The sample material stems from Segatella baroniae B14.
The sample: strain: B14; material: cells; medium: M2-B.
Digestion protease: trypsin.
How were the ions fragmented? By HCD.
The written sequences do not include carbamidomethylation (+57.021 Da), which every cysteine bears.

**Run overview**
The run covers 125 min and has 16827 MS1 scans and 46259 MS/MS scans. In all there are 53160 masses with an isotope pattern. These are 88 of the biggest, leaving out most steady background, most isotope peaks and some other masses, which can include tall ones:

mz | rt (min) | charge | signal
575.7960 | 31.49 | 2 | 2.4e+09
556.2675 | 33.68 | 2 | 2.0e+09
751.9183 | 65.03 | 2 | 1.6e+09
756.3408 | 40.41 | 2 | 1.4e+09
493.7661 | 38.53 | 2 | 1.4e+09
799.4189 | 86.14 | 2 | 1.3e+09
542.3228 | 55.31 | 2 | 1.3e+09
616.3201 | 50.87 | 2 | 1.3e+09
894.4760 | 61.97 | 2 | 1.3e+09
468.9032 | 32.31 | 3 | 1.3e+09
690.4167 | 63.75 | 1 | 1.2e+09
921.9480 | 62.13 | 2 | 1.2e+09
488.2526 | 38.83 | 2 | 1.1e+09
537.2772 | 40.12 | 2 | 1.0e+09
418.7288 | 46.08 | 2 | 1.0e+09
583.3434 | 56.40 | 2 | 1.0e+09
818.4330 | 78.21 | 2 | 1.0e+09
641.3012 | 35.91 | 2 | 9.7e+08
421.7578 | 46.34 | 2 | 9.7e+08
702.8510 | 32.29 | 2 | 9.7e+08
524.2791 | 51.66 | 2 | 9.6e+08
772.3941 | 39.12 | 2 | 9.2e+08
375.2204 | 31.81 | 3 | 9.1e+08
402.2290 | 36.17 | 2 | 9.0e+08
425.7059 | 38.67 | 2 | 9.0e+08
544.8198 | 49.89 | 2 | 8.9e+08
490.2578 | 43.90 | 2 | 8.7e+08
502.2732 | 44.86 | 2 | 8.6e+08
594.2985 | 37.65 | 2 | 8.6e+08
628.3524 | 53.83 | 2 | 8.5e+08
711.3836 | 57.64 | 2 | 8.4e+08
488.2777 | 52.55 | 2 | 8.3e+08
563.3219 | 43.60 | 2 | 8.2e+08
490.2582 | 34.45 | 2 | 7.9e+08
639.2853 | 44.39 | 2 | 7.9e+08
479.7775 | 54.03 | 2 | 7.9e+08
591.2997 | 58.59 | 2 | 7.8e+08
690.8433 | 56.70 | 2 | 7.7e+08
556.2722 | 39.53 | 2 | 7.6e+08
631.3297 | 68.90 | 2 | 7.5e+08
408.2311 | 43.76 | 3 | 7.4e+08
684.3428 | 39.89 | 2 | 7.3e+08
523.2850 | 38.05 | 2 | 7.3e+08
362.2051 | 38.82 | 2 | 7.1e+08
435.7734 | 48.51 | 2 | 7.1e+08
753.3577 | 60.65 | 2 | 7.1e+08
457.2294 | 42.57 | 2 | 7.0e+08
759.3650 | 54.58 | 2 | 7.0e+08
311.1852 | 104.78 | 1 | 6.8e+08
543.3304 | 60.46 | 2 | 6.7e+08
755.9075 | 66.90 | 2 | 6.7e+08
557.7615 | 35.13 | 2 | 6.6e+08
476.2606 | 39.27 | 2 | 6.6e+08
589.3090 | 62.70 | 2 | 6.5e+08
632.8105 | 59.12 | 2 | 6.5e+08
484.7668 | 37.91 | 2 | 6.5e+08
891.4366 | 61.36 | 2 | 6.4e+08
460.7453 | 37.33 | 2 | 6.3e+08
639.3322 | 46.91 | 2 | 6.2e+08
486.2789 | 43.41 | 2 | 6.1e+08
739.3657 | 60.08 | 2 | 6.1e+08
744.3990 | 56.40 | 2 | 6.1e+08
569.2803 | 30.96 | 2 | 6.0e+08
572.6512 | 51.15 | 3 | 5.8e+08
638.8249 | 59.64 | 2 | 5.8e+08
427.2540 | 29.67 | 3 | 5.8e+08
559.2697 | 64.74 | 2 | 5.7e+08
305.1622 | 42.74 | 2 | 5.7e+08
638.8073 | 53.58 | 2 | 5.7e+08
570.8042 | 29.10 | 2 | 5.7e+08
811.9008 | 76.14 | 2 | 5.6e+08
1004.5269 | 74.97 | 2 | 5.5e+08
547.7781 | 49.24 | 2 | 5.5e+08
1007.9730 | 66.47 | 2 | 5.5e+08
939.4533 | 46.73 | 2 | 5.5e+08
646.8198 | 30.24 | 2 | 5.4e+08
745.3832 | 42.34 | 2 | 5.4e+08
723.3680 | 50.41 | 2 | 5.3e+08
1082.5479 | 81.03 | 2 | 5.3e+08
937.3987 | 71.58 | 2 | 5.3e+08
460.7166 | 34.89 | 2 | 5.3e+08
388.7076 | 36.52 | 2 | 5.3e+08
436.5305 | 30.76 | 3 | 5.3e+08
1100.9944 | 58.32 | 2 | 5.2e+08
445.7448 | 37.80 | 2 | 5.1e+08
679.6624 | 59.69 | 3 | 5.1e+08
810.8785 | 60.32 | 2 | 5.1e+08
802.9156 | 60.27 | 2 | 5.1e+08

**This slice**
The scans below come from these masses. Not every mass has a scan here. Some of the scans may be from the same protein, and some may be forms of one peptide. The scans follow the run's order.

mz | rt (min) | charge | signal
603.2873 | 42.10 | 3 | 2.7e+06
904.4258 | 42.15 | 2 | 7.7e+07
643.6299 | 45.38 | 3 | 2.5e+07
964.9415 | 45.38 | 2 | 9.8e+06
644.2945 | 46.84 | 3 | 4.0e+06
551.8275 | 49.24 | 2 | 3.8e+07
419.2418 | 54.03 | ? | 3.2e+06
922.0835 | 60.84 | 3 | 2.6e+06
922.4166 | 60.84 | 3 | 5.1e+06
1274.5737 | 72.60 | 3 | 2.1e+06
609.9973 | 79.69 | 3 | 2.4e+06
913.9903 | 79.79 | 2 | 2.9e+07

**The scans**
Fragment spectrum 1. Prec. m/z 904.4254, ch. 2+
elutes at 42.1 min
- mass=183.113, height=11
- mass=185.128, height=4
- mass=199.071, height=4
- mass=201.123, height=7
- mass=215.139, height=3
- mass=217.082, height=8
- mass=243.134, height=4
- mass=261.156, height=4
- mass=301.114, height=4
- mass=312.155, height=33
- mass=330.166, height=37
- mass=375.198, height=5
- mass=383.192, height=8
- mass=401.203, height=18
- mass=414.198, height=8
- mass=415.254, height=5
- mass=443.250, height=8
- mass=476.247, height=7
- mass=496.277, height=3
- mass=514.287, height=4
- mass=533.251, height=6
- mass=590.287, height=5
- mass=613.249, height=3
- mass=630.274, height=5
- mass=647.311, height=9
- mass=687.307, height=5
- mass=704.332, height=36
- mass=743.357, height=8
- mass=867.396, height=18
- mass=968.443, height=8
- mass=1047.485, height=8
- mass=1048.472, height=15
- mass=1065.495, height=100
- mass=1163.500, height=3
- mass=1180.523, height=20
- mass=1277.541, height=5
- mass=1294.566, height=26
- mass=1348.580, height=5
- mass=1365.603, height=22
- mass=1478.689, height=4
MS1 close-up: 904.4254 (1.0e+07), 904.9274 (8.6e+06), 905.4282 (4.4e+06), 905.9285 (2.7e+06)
Peptide call: ISELANDPTYGGNTNNK
Certainty: 99%
Protein: Putative membrane protein (PBR_2390, D8DUB4, Segatella baroniae)
Peak identities:
- mass=183.113, height=11 = b2-H2O
- mass=185.128, height=4 = internal LA
- mass=199.071, height=4 = internal SE-H2O
- mass=201.123, height=7 = b2
- mass=215.139, height=3 = internal EL-CO
- mass=217.082, height=8 = internal SE
- mass=243.134, height=4 = internal EL
- mass=261.156, height=4 = y2
- mass=301.114, height=4 = internal AND
- mass=312.155, height=33 = b3-H2O
- mass=330.166, height=37 = b3
- mass=375.198, height=5 = y3
- mass=383.192, height=8 = none
- mass=401.203, height=18 = internal SELA
- mass=414.198, height=8 = internal LAND
- mass=415.254, height=5 = a4
- mass=443.250, height=8 = b4
- mass=476.247, height=7 = y4
- mass=496.277, height=3 = b5-H2O
- mass=514.287, height=4 = b5
- mass=533.251, height=6 = y10 2+
- mass=590.287, height=5 = y5
- mass=613.249, height=3 = none
- mass=630.274, height=5 = none
- mass=647.311, height=9 = y6
- mass=687.307, height=5 = y7-NH3
- mass=704.332, height=36 = y7
- mass=743.357, height=8 = b7
- mass=867.396, height=18 = y8
- mass=968.443, height=8 = y9
- mass=1047.485, height=8 = y10-H2O
- mass=1048.472, height=15 = y10-NH3
- mass=1065.495, height=100 = y10
- mass=1163.500, height=3 = y11-NH3
- mass=1180.523, height=20 = y11
- mass=1277.541, height=5 = y12-NH3
- mass=1294.566, height=26 = y12
- mass=1348.580, height=5 = y13-NH3
- mass=1365.603, height=22 = y13
- mass=1478.689, height=4 = y14

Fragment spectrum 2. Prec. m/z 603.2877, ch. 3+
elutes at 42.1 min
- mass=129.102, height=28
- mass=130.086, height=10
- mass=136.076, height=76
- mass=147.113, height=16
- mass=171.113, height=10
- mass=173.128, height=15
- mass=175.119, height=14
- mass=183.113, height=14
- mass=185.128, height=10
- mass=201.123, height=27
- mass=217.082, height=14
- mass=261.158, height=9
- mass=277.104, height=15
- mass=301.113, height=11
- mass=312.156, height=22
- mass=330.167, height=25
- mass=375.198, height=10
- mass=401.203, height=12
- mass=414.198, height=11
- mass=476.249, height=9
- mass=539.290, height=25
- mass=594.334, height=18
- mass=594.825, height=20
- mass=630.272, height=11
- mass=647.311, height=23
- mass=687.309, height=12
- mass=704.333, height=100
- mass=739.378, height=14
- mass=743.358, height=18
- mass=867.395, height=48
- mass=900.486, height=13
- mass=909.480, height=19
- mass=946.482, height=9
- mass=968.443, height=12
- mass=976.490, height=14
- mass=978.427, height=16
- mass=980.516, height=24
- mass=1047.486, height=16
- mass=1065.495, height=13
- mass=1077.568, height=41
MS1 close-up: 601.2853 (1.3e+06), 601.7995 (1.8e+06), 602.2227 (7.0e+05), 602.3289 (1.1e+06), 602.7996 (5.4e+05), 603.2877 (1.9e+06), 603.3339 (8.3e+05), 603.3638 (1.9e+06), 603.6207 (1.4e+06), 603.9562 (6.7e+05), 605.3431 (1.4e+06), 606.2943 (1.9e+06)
The same neutral mass as scan 1, in a different charge state and at about the same time. The peaks in common include scan 1's y2, y3, y4, y6, y7, y8, y9 and y10.
Peptide call: ISELANDPTYGGNTNNK
Certainty: 99%
Protein: Putative membrane protein (PBR_2390, D8DUB4, Segatella baroniae)
Peak identities:
- mass=129.102, height=28 = y1-H2O
- mass=130.086, height=10 = y1-NH3
- mass=136.076, height=76 = imm Y
- mass=147.113, height=16 = y1
- mass=171.113, height=10 = none
- mass=173.128, height=15 = a2
- mass=175.119, height=14 = none
- mass=183.113, height=14 = b2-H2O
- mass=185.128, height=10 = internal LA
- mass=201.123, height=27 = b2
- mass=217.082, height=14 = internal SE
- mass=261.158, height=9 = y2
- mass=277.104, height=15 = none
- mass=301.113, height=11 = internal AND
- mass=312.156, height=22 = b3-H2O
- mass=330.167, height=25 = b3
- mass=375.198, height=10 = y3
- mass=401.203, height=12 = internal SELA
- mass=414.198, height=11 = internal LAND
- mass=476.249, height=9 = y4
- mass=539.290, height=25 = none
- mass=594.334, height=18 = none
- mass=594.825, height=20 = none
- mass=630.272, height=11 = none
- mass=647.311, height=23 = y6
- mass=687.309, height=12 = y7-NH3
- mass=704.333, height=100 = y7
- mass=739.378, height=14 = none
- mass=743.358, height=18 = b7
- mass=867.395, height=48 = y8
- mass=900.486, height=13 = none
- mass=909.480, height=19 = none
- mass=946.482, height=9 = none
- mass=968.443, height=12 = y9
- mass=976.490, height=14 = none
- mass=978.427, height=16 = none
- mass=980.516, height=24 = none
- mass=1047.486, height=16 = y10-H2O
- mass=1065.495, height=13 = y10
- mass=1077.568, height=41 = none

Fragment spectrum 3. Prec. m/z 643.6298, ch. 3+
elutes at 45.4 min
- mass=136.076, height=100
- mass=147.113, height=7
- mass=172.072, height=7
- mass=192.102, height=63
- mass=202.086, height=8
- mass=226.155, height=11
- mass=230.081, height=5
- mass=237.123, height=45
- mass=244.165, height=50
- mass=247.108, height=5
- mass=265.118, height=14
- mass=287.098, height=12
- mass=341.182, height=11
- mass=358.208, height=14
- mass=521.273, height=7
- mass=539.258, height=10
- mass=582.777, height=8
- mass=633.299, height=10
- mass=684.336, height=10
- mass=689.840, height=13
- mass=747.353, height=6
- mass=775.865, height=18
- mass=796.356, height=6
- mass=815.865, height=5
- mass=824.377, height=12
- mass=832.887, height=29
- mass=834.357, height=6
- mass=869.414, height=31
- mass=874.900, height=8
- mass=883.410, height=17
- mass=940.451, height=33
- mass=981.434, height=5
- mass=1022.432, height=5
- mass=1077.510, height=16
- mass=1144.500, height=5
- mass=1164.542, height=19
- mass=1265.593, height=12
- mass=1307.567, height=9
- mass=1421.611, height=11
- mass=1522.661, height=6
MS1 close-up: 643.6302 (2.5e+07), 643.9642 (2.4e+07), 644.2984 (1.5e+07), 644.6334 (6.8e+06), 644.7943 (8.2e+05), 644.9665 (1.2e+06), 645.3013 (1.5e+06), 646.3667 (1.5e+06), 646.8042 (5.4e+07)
Peptide call: YTNGDLTSHAGQYYNPK
Certainty: 99%
Protein: Putative membrane protein (PBR_2390, D8DUB4, Segatella baroniae)
Peak identities:
- mass=136.076, height=100 = imm Y
- mass=147.113, height=7 = y1
- mass=172.072, height=7 = internal NG
- mass=192.102, height=63 = none
- mass=202.086, height=8 = none
- mass=226.155, height=11 = y2-H2O
- mass=230.081, height=5 = none
- mass=237.123, height=45 = a2
- mass=244.165, height=50 = y2
- mass=247.108, height=5 = b2-H2O
- mass=265.118, height=14 = b2
- mass=287.098, height=12 = internal NGD
- mass=341.182, height=11 = y3-NH3
- mass=358.208, height=14 = y3
- mass=521.273, height=7 = y4
- mass=539.258, height=10 = y9 2+
- mass=582.777, height=8 = y10 2+
- mass=633.299, height=10 = y11 2+
- mass=684.336, height=10 = y5
- mass=689.840, height=13 = y12 2+
- mass=747.353, height=6 = y13 2+
- mass=775.865, height=18 = y14 2+
- mass=796.356, height=6 = none
- mass=815.865, height=5 = none
- mass=824.377, height=12 = y15-NH3 2+
- mass=832.887, height=29 = y15 2+
- mass=834.357, height=6 = b8-H2O
- mass=869.414, height=31 = y7
- mass=874.900, height=8 = y16-NH3 2+
- mass=883.410, height=17 = y16 2+
- mass=940.451, height=33 = y8
- mass=981.434, height=5 = none
- mass=1022.432, height=5 = none
- mass=1077.510, height=16 = y9
- mass=1144.500, height=5 = none
- mass=1164.542, height=19 = y10
- mass=1265.593, height=12 = y11
- mass=1307.567, height=9 = none
- mass=1421.611, height=11 = none
- mass=1522.661, height=6 = none

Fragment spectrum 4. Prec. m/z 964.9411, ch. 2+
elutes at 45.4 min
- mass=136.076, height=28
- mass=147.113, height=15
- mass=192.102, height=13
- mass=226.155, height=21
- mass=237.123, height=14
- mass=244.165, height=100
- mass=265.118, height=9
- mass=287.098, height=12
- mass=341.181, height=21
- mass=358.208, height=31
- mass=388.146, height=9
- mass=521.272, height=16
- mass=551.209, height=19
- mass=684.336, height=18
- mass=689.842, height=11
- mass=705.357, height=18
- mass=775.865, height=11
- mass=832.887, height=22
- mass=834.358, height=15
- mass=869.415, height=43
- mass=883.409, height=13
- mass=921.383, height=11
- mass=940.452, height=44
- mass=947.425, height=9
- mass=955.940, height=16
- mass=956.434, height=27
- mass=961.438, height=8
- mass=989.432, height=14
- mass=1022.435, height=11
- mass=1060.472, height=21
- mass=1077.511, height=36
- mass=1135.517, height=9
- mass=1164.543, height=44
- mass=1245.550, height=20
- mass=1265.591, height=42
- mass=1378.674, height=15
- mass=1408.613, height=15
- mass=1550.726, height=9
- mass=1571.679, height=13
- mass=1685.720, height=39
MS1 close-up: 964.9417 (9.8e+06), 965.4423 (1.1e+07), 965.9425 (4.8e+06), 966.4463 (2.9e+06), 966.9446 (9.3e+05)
Same neutral mass as scan 3, in a different charge state and at about the same time. The peaks in common include that scan's y8, y9, y10, y11, y12 2+, y14 2+, y15 2+ and y16 2+.
Peptide call: YTNGDLTSHAGQYYNPK
Certainty: 99%
Protein: Putative membrane protein (PBR_2390, D8DUB4, Segatella baroniae)
Peak identities:
- mass=136.076, height=28 = imm Y
- mass=147.113, height=15 = y1
- mass=192.102, height=13 = none
- mass=226.155, height=21 = y2-H2O
- mass=237.123, height=14 = a2
- mass=244.165, height=100 = y2
- mass=265.118, height=9 = b2
- mass=287.098, height=12 = internal NGD
- mass=341.181, height=21 = y3-NH3
- mass=358.208, height=31 = y3
- mass=388.146, height=9 = internal TNGD
- mass=521.272, height=16 = y4
- mass=551.209, height=19 = b5
- mass=684.336, height=18 = y5
- mass=689.842, height=11 = y12 2+
- mass=705.357, height=18 = none
- mass=775.865, height=11 = y14 2+
- mass=832.887, height=22 = y15 2+
- mass=834.358, height=15 = b8-H2O
- mass=869.415, height=43 = y7
- mass=883.409, height=13 = y16 2+
- mass=921.383, height=11 = none
- mass=940.452, height=44 = y8
- mass=947.425, height=9 = none
- mass=955.940, height=16 = parent-H2O 2+
- mass=956.434, height=27 = parent-NH3 2+
- mass=961.438, height=8 = a9
- mass=989.432, height=14 = b9
- mass=1022.435, height=11 = none
- mass=1060.472, height=21 = b10
- mass=1077.511, height=36 = y9
- mass=1135.517, height=9 = none
- mass=1164.543, height=44 = y10
- mass=1245.550, height=20 = b12
- mass=1265.591, height=42 = y11
- mass=1378.674, height=15 = y12
- mass=1408.613, height=15 = b13
- mass=1550.726, height=9 = y14
- mass=1571.679, height=13 = b14
- mass=1685.720, height=39 = b15

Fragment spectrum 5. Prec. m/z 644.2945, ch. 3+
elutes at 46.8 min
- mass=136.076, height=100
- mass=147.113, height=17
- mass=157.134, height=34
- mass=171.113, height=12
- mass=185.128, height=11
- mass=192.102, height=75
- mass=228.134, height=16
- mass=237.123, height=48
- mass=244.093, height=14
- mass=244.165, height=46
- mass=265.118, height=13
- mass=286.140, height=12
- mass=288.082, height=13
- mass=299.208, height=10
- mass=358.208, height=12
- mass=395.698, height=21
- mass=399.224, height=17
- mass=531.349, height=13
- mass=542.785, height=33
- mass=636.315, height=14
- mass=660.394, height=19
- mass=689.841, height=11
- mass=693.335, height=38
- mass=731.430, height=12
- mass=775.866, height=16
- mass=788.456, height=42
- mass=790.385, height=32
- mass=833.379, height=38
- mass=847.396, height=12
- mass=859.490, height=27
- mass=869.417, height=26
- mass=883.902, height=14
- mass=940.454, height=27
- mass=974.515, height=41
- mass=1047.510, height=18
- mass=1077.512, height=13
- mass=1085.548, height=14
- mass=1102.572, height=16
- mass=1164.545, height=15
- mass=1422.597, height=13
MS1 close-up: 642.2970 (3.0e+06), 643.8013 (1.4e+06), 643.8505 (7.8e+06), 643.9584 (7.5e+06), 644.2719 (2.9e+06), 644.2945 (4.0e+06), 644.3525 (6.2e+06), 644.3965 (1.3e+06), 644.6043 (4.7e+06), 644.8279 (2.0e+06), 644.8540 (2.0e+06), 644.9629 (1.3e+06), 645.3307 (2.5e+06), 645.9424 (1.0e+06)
Peptide call: YTN(+0.98)GDLTSHAGQYYNPK selected as M+1
Certainty: 90%
Protein: Putative membrane protein (PBR_2390, D8DUB4, Segatella baroniae)
Peak identities:
- mass=136.076, height=100 = imm Y
- mass=147.113, height=17 = y1
- mass=157.134, height=34 = none
- mass=171.113, height=12 = none
- mass=185.128, height=11 = none
- mass=192.102, height=75 = none
- mass=228.134, height=16 = none
- mass=237.123, height=48 = a2
- mass=244.093, height=14 = none
- mass=244.165, height=46 = y2
- mass=265.118, height=13 = b2
- mass=286.140, height=12 = internal GDL
- mass=288.082, height=13 = internal N(+0.98)GD
- mass=299.208, height=10 = none
- mass=358.208, height=12 = y3
- mass=395.698, height=21 = none
- mass=399.224, height=17 = none
- mass=531.349, height=13 = none
- mass=542.785, height=33 = none
- mass=636.315, height=14 = none
- mass=660.394, height=19 = none
- mass=689.841, height=11 = y12 2+
- mass=693.335, height=38 = none
- mass=731.430, height=12 = none
- mass=775.866, height=16 = y14 2+
- mass=788.456, height=42 = none
- mass=790.385, height=32 = none
- mass=833.379, height=38 = y15 2+
- mass=847.396, height=12 = none
- mass=859.490, height=27 = none
- mass=869.417, height=26 = y7
- mass=883.902, height=14 = y16 2+
- mass=940.454, height=27 = y8
- mass=974.515, height=41 = none
- mass=1047.510, height=18 = none
- mass=1077.512, height=13 = y9
- mass=1085.548, height=14 = none
- mass=1102.572, height=16 = none
- mass=1164.545, height=15 = y10
- mass=1422.597, height=13 = none

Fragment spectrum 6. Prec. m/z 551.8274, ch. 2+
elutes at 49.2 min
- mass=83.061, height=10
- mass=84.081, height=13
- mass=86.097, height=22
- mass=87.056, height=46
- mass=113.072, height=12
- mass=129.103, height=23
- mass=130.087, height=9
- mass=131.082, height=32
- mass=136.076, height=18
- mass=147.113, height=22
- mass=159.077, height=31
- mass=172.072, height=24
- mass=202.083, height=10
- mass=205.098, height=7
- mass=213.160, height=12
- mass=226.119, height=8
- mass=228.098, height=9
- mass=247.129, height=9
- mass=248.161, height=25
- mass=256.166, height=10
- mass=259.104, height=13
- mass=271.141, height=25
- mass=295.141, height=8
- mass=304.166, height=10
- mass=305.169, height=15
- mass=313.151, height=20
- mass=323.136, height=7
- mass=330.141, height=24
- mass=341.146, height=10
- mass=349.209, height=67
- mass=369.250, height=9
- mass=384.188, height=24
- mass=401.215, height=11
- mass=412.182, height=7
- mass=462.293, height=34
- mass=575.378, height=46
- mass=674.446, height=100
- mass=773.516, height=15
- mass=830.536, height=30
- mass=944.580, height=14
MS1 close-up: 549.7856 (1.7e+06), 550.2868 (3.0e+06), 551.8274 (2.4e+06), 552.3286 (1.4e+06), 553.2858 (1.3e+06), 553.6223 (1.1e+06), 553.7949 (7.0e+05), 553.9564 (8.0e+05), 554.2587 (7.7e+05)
Peptide call: ASNGVVLITTK
Certainty: 99%
Protein: Putative membrane protein (PBR_2390, D8DUB4, Segatella baroniae)
Peak identities:
- mass=83.061, height=10 = none
- mass=84.081, height=13 = imm K-NH3
- mass=86.097, height=22 = imm L/I
- mass=87.056, height=46 = imm N
- mass=113.072, height=12 = none
- mass=129.103, height=23 = y1-H2O
- mass=130.087, height=9 = y1-NH3
- mass=131.082, height=32 = a2
- mass=136.076, height=18 = none
- mass=147.113, height=22 = y1
- mass=159.077, height=31 = b2
- mass=172.072, height=24 = internal NG
- mass=202.083, height=10 = internal SN
- mass=205.098, height=7 = none
- mass=213.160, height=12 = internal VL
- mass=226.119, height=8 = none
- mass=228.098, height=9 = none
- mass=247.129, height=9 = none
- mass=248.161, height=25 = y2
- mass=256.166, height=10 = internal GVV
- mass=259.104, height=13 = internal SNG
- mass=271.141, height=25 = internal NGV
- mass=295.141, height=8 = none
- mass=304.166, height=10 = none
- mass=305.169, height=15 = none
- mass=313.151, height=20 = none
- mass=323.136, height=7 = none
- mass=330.141, height=24 = b4
- mass=341.146, height=10 = none
- mass=349.209, height=67 = y3
- mass=369.250, height=9 = internal GVVL
- mass=384.188, height=24 = none
- mass=401.215, height=11 = none
- mass=412.182, height=7 = b5-NH3
- mass=462.293, height=34 = y4
- mass=575.378, height=46 = y5
- mass=674.446, height=100 = y6
- mass=773.516, height=15 = y7
- mass=830.536, height=30 = y8
- mass=944.580, height=14 = y9

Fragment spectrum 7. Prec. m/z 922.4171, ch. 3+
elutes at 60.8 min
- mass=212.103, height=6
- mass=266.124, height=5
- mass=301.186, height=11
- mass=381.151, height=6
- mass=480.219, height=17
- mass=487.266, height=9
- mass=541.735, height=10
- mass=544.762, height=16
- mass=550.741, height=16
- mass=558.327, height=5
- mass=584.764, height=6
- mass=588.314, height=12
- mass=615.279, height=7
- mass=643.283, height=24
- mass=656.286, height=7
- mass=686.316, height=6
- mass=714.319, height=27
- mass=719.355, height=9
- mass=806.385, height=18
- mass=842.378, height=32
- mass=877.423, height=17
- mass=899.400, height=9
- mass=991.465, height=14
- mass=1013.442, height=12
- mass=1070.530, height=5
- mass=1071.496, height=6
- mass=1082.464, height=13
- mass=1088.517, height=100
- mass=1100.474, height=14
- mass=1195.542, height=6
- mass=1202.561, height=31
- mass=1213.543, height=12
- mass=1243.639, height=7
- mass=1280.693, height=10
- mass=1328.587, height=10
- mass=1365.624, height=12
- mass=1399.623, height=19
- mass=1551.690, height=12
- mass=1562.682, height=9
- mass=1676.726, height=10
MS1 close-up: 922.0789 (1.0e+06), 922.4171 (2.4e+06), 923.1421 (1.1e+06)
Peptide call: HQDVYAQGNSIDAYNPNASMTWGPK selected as M+1
Certainty: 99%
Protein: Putative membrane protein (PBR_2390, D8DUB4, Segatella baroniae)
Peak identities:
- mass=212.103, height=6 = internal NP
- mass=266.124, height=5 = b2
- mass=301.186, height=11 = y3
- mass=381.151, height=6 = b3
- mass=480.219, height=17 = b4
- mass=487.266, height=9 = y4
- mass=541.735, height=10 = b10-H2O 2+
- mass=544.762, height=16 = y10 2+
- mass=550.741, height=16 = b10 2+
- mass=558.327, height=5 = none
- mass=584.764, height=6 = none
- mass=588.314, height=12 = y5
- mass=615.279, height=7 = none
- mass=643.283, height=24 = b5
- mass=656.286, height=7 = b12-NH3 2+
- mass=686.316, height=6 = none
- mass=714.319, height=27 = b6
- mass=719.355, height=9 = y6
- mass=806.385, height=18 = y7
- mass=842.378, height=32 = b7
- mass=877.423, height=17 = y8
- mass=899.400, height=9 = b8
- mass=991.465, height=14 = y9
- mass=1013.442, height=12 = b9
- mass=1070.530, height=5 = none
- mass=1071.496, height=6 = y10-NH3
- mass=1082.464, height=13 = b10-H2O
- mass=1088.517, height=100 = y10
- mass=1100.474, height=14 = b10
- mass=1195.542, height=6 = b11-H2O
- mass=1202.561, height=31 = y11
- mass=1213.543, height=12 = none
- mass=1243.639, height=7 = none
- mass=1280.693, height=10 = none
- mass=1328.587, height=10 = b12
- mass=1365.624, height=12 = y12
- mass=1399.623, height=19 = b13
- mass=1551.690, height=12 = y14
- mass=1562.682, height=9 = b14
- mass=1676.726, height=10 = b15

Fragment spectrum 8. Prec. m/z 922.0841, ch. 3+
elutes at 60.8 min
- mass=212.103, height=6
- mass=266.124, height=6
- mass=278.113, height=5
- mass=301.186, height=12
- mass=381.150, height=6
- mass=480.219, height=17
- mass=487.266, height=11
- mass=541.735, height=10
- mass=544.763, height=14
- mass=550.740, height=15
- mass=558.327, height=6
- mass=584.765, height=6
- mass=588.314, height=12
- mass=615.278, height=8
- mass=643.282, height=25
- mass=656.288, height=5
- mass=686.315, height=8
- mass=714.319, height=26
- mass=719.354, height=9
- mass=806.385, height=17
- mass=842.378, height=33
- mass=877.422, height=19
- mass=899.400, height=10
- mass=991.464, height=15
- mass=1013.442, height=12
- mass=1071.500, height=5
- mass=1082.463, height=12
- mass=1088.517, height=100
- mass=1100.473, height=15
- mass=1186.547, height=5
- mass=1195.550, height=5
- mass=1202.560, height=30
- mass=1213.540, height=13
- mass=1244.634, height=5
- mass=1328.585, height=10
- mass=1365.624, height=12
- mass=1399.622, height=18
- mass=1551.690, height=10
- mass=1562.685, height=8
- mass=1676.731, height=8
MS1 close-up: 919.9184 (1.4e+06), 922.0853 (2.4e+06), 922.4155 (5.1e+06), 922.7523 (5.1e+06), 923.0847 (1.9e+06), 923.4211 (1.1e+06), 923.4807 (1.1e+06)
Peptide call: HQDVYAQGNSIDAYNPNASMTWGPK
Certainty: 99%
Protein: Putative membrane protein (PBR_2390, D8DUB4, Segatella baroniae)
Peak identities:
- mass=212.103, height=6 = internal NP
- mass=266.124, height=6 = b2
- mass=278.113, height=5 = internal YN
- mass=301.186, height=12 = y3
- mass=381.150, height=6 = b3
- mass=480.219, height=17 = b4
- mass=487.266, height=11 = y4
- mass=541.735, height=10 = b10-H2O 2+
- mass=544.763, height=14 = y10 2+
- mass=550.740, height=15 = b10 2+
- mass=558.327, height=6 = none
- mass=584.765, height=6 = none
- mass=588.314, height=12 = y5
- mass=615.278, height=8 = none
- mass=643.282, height=25 = b5
- mass=656.288, height=5 = b12-NH3 2+
- mass=686.315, height=8 = none
- mass=714.319, height=26 = b6
- mass=719.354, height=9 = y6
- mass=806.385, height=17 = y7
- mass=842.378, height=33 = b7
- mass=877.422, height=19 = y8
- mass=899.400, height=10 = b8
- mass=991.464, height=15 = y9
- mass=1013.442, height=12 = b9
- mass=1071.500, height=5 = y10-NH3
- mass=1082.463, height=12 = b10-H2O
- mass=1088.517, height=100 = y10
- mass=1100.473, height=15 = b10
- mass=1186.547, height=5 = none
- mass=1195.550, height=5 = b11-H2O
- mass=1202.560, height=30 = y11
- mass=1213.540, height=13 = none
- mass=1244.634, height=5 = none
- mass=1328.585, height=10 = b12
- mass=1365.624, height=12 = y12
- mass=1399.622, height=18 = b13
- mass=1551.690, height=10 = y14
- mass=1562.685, height=8 = b14
- mass=1676.731, height=8 = b15

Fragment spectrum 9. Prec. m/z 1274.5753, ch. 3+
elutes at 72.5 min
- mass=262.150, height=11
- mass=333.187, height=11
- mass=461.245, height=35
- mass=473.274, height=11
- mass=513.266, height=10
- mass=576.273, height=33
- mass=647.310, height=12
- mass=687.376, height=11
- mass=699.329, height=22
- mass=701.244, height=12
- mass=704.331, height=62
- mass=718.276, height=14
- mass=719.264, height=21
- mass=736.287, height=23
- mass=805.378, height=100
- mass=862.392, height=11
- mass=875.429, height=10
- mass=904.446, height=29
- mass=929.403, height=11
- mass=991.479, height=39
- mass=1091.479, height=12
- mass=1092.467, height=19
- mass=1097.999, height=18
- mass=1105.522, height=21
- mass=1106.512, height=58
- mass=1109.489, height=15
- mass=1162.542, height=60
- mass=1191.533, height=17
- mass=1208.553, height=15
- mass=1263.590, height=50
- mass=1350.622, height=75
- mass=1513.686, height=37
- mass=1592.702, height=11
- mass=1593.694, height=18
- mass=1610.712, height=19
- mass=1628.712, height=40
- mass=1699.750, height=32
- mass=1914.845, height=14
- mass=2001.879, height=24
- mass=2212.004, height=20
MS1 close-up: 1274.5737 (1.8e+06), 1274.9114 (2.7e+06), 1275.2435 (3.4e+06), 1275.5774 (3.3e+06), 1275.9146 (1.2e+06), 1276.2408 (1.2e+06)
Peptide call: SFDGNNTPLYVVDGMPISSQADYSTGNSVTGADQASR
Certainty: 99%
Protein: Putative membrane protein (PBR_2390, D8DUB4, Segatella baroniae)
Peak identities:
- mass=262.150, height=11 = y2
- mass=333.187, height=11 = y3
- mass=461.245, height=35 = y4
- mass=473.274, height=11 = internal PLYV
- mass=513.266, height=10 = internal PISSQ
- mass=576.273, height=33 = y5
- mass=647.310, height=12 = y6
- mass=687.376, height=11 = none
- mass=699.329, height=22 = none
- mass=701.244, height=12 = none
- mass=704.331, height=62 = y7
- mass=718.276, height=14 = b7-H2O
- mass=719.264, height=21 = b7-NH3
- mass=736.287, height=23 = b7
- mass=805.378, height=100 = y8
- mass=862.392, height=11 = none
- mass=875.429, height=10 = none
- mass=904.446, height=29 = y9
- mass=929.403, height=11 = b9-NH3
- mass=991.479, height=39 = y10
- mass=1091.479, height=12 = b10-H2O
- mass=1092.467, height=19 = b10-NH3
- mass=1097.999, height=18 = y22-NH3 2+
- mass=1105.522, height=21 = y11
- mass=1106.512, height=58 = y22 2+
- mass=1109.489, height=15 = b10
- mass=1162.542, height=60 = y12
- mass=1191.533, height=17 = b11-NH3
- mass=1208.553, height=15 = b11
- mass=1263.590, height=50 = y13
- mass=1350.622, height=75 = y14
- mass=1513.686, height=37 = y15
- mass=1592.702, height=11 = b15-H2O
- mass=1593.694, height=18 = b15-NH3
- mass=1610.712, height=19 = b15
- mass=1628.712, height=40 = y16
- mass=1699.750, height=32 = y17
- mass=1914.845, height=14 = y19
- mass=2001.879, height=24 = y20
- mass=2212.004, height=20 = y22

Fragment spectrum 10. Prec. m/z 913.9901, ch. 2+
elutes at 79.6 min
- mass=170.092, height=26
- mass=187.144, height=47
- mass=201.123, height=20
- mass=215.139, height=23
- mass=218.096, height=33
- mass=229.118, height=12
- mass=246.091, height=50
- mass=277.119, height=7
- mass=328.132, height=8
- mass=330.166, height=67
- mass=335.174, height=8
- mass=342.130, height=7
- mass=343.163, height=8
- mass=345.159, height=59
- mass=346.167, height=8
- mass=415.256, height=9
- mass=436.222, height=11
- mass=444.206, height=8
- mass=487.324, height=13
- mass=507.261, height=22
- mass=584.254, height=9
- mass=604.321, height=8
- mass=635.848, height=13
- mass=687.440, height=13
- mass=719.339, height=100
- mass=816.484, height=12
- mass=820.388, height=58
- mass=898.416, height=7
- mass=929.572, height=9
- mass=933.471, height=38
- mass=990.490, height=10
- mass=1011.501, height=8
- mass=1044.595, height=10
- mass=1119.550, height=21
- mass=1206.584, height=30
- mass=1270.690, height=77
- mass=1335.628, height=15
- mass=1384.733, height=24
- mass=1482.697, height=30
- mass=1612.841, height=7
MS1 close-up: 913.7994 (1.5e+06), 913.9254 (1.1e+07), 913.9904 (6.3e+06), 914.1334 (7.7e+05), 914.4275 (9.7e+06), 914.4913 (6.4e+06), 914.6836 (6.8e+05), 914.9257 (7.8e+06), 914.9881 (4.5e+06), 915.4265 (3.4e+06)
Peptide call: TIDINPEDIESINILK
Certainty: 99%
Protein: Putative membrane protein (PBR_2390, D8DUB4, Segatella baroniae)
Peak identities:
- mass=170.092, height=26 = none
- mass=187.144, height=47 = a2
- mass=201.123, height=20 = none
- mass=215.139, height=23 = b2
- mass=218.096, height=33 = none
- mass=229.118, height=12 = none
- mass=246.091, height=50 = none
- mass=277.119, height=7 = none
- mass=328.132, height=8 = none
- mass=330.166, height=67 = b3
- mass=335.174, height=8 = none
- mass=342.130, height=7 = internal PED
- mass=343.163, height=8 = internal DIN
- mass=345.159, height=59 = none
- mass=346.167, height=8 = none
- mass=415.256, height=9 = none
- mass=436.222, height=11 = none
- mass=444.206, height=8 = internal ESIN
- mass=487.324, height=13 = y4
- mass=507.261, height=22 = none
- mass=584.254, height=9 = internal PEDIE
- mass=604.321, height=8 = none
- mass=635.848, height=13 = y11 2+
- mass=687.440, height=13 = y6
- mass=719.339, height=100 = none
- mass=816.484, height=12 = y7
- mass=820.388, height=58 = none
- mass=898.416, height=7 = b8
- mass=929.572, height=9 = y8
- mass=933.471, height=38 = none
- mass=990.490, height=10 = none
- mass=1011.501, height=8 = b9
- mass=1044.595, height=10 = y9
- mass=1119.550, height=21 = none
- mass=1206.584, height=30 = none
- mass=1270.690, height=77 = y11
- mass=1335.628, height=15 = none
- mass=1384.733, height=24 = y12
- mass=1482.697, height=30 = none
- mass=1612.841, height=7 = y14
Probably co-isolated: NMVFESWLTPDATGMK [z=2] - 246.091: b2, 335.174: y3, 345.159: b3, 436.222: y4, 507.261: y5, 719.339: y7, 820.388: y8, 933.471: y9, 1119.550: y10, 1206.584: y11, 1335.628: y12, 1482.697: y13

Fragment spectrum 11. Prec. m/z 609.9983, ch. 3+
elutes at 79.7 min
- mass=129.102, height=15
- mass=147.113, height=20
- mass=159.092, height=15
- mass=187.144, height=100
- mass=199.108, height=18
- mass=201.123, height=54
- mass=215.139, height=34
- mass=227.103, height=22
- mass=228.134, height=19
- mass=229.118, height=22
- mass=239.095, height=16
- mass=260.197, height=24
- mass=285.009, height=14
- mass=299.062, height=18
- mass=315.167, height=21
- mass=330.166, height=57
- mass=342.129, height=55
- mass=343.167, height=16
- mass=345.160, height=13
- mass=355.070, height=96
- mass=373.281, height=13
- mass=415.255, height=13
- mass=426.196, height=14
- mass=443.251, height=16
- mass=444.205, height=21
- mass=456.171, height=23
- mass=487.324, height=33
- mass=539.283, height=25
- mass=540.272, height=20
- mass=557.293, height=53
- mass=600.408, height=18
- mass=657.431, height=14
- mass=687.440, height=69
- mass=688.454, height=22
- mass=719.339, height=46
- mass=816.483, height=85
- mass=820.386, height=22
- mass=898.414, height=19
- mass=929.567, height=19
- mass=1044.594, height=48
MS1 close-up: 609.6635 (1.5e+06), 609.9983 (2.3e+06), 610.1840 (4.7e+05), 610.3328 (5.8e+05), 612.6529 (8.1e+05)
Peptide call: TIDINPEDIESINILK selected as M+1
Certainty: 99%
Protein: Putative membrane protein (PBR_2390, D8DUB4, Segatella baroniae)
Peak identities:
- mass=129.102, height=15 = y1-H2O
- mass=147.113, height=20 = y1
- mass=159.092, height=15 = none
- mass=187.144, height=100 = y3 2+
- mass=199.108, height=18 = internal PE-CO
- mass=201.123, height=54 = internal SI
- mass=215.139, height=34 = b2
- mass=227.103, height=22 = internal PE
- mass=228.134, height=19 = internal IN
- mass=229.118, height=22 = internal ID
- mass=239.095, height=16 = none
- mass=260.197, height=24 = y2
- mass=285.009, height=14 = none
- mass=299.062, height=18 = none
- mass=315.167, height=21 = internal SIN
- mass=330.166, height=57 = b3
- mass=342.129, height=55 = internal PED
- mass=343.167, height=16 = none
- mass=345.160, height=13 = none
- mass=355.070, height=96 = none
- mass=373.281, height=13 = y3
- mass=415.255, height=13 = a4
- mass=426.196, height=14 = none
- mass=443.251, height=16 = b4
- mass=444.205, height=21 = none
- mass=456.171, height=23 = internal NPED
- mass=487.324, height=33 = y4
- mass=539.283, height=25 = b5-H2O
- mass=540.272, height=20 = b5-NH3
- mass=557.293, height=53 = b5
- mass=600.408, height=18 = y5
- mass=657.431, height=14 = none
- mass=687.440, height=69 = y6
- mass=688.454, height=22 = none
- mass=719.339, height=46 = none
- mass=816.483, height=85 = y7
- mass=820.386, height=22 = none
- mass=898.414, height=19 = b8
- mass=929.567, height=19 = y8
- mass=1044.594, height=48 = y9

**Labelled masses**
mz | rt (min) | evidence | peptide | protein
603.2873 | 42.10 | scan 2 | ISELANDPTYGGNTNNK | Putative membrane protein (D8DUB4)
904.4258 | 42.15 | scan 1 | ISELANDPTYGGNTNNK | Putative membrane protein (D8DUB4)
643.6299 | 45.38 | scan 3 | YTNGDLTSHAGQYYNPK | Putative membrane protein (D8DUB4)
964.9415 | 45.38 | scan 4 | YTNGDLTSHAGQYYNPK | Putative membrane protein (D8DUB4)
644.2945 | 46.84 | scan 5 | YTN(+0.98)GDLTSHAGQYYNPK selected as M+1 | Putative membrane protein (D8DUB4)
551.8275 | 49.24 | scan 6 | ASNGVVLITTK | Putative membrane protein (D8DUB4)
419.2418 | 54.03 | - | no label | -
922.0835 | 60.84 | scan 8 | HQDVYAQGNSIDAYNPNASMTWGPK | Putative membrane protein (D8DUB4)
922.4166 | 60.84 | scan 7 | HQDVYAQGNSIDAYNPNASMTWGPK selected as M+1 | Putative membrane protein (D8DUB4)
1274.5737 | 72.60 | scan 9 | SFDGNNTPLYVVDGMPISSQADYSTGNSVTGADQASR | Putative membrane protein (D8DUB4)
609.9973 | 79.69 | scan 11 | TIDINPEDIESINILK selected as M+1 | Putative membrane protein (D8DUB4)
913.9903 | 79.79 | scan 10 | TIDINPEDIESINILK | Putative membrane protein (D8DUB4)

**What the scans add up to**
- Scans 1, 2, 3, 4, 5, 6, 7, 8, 9, 10 and 11: 6 peptides of Putative membrane protein (PBR_2390, D8DUB4, Segatella baroniae). These scans cover residues 169-221, 233-243 and 271-329 of its 1053 residues.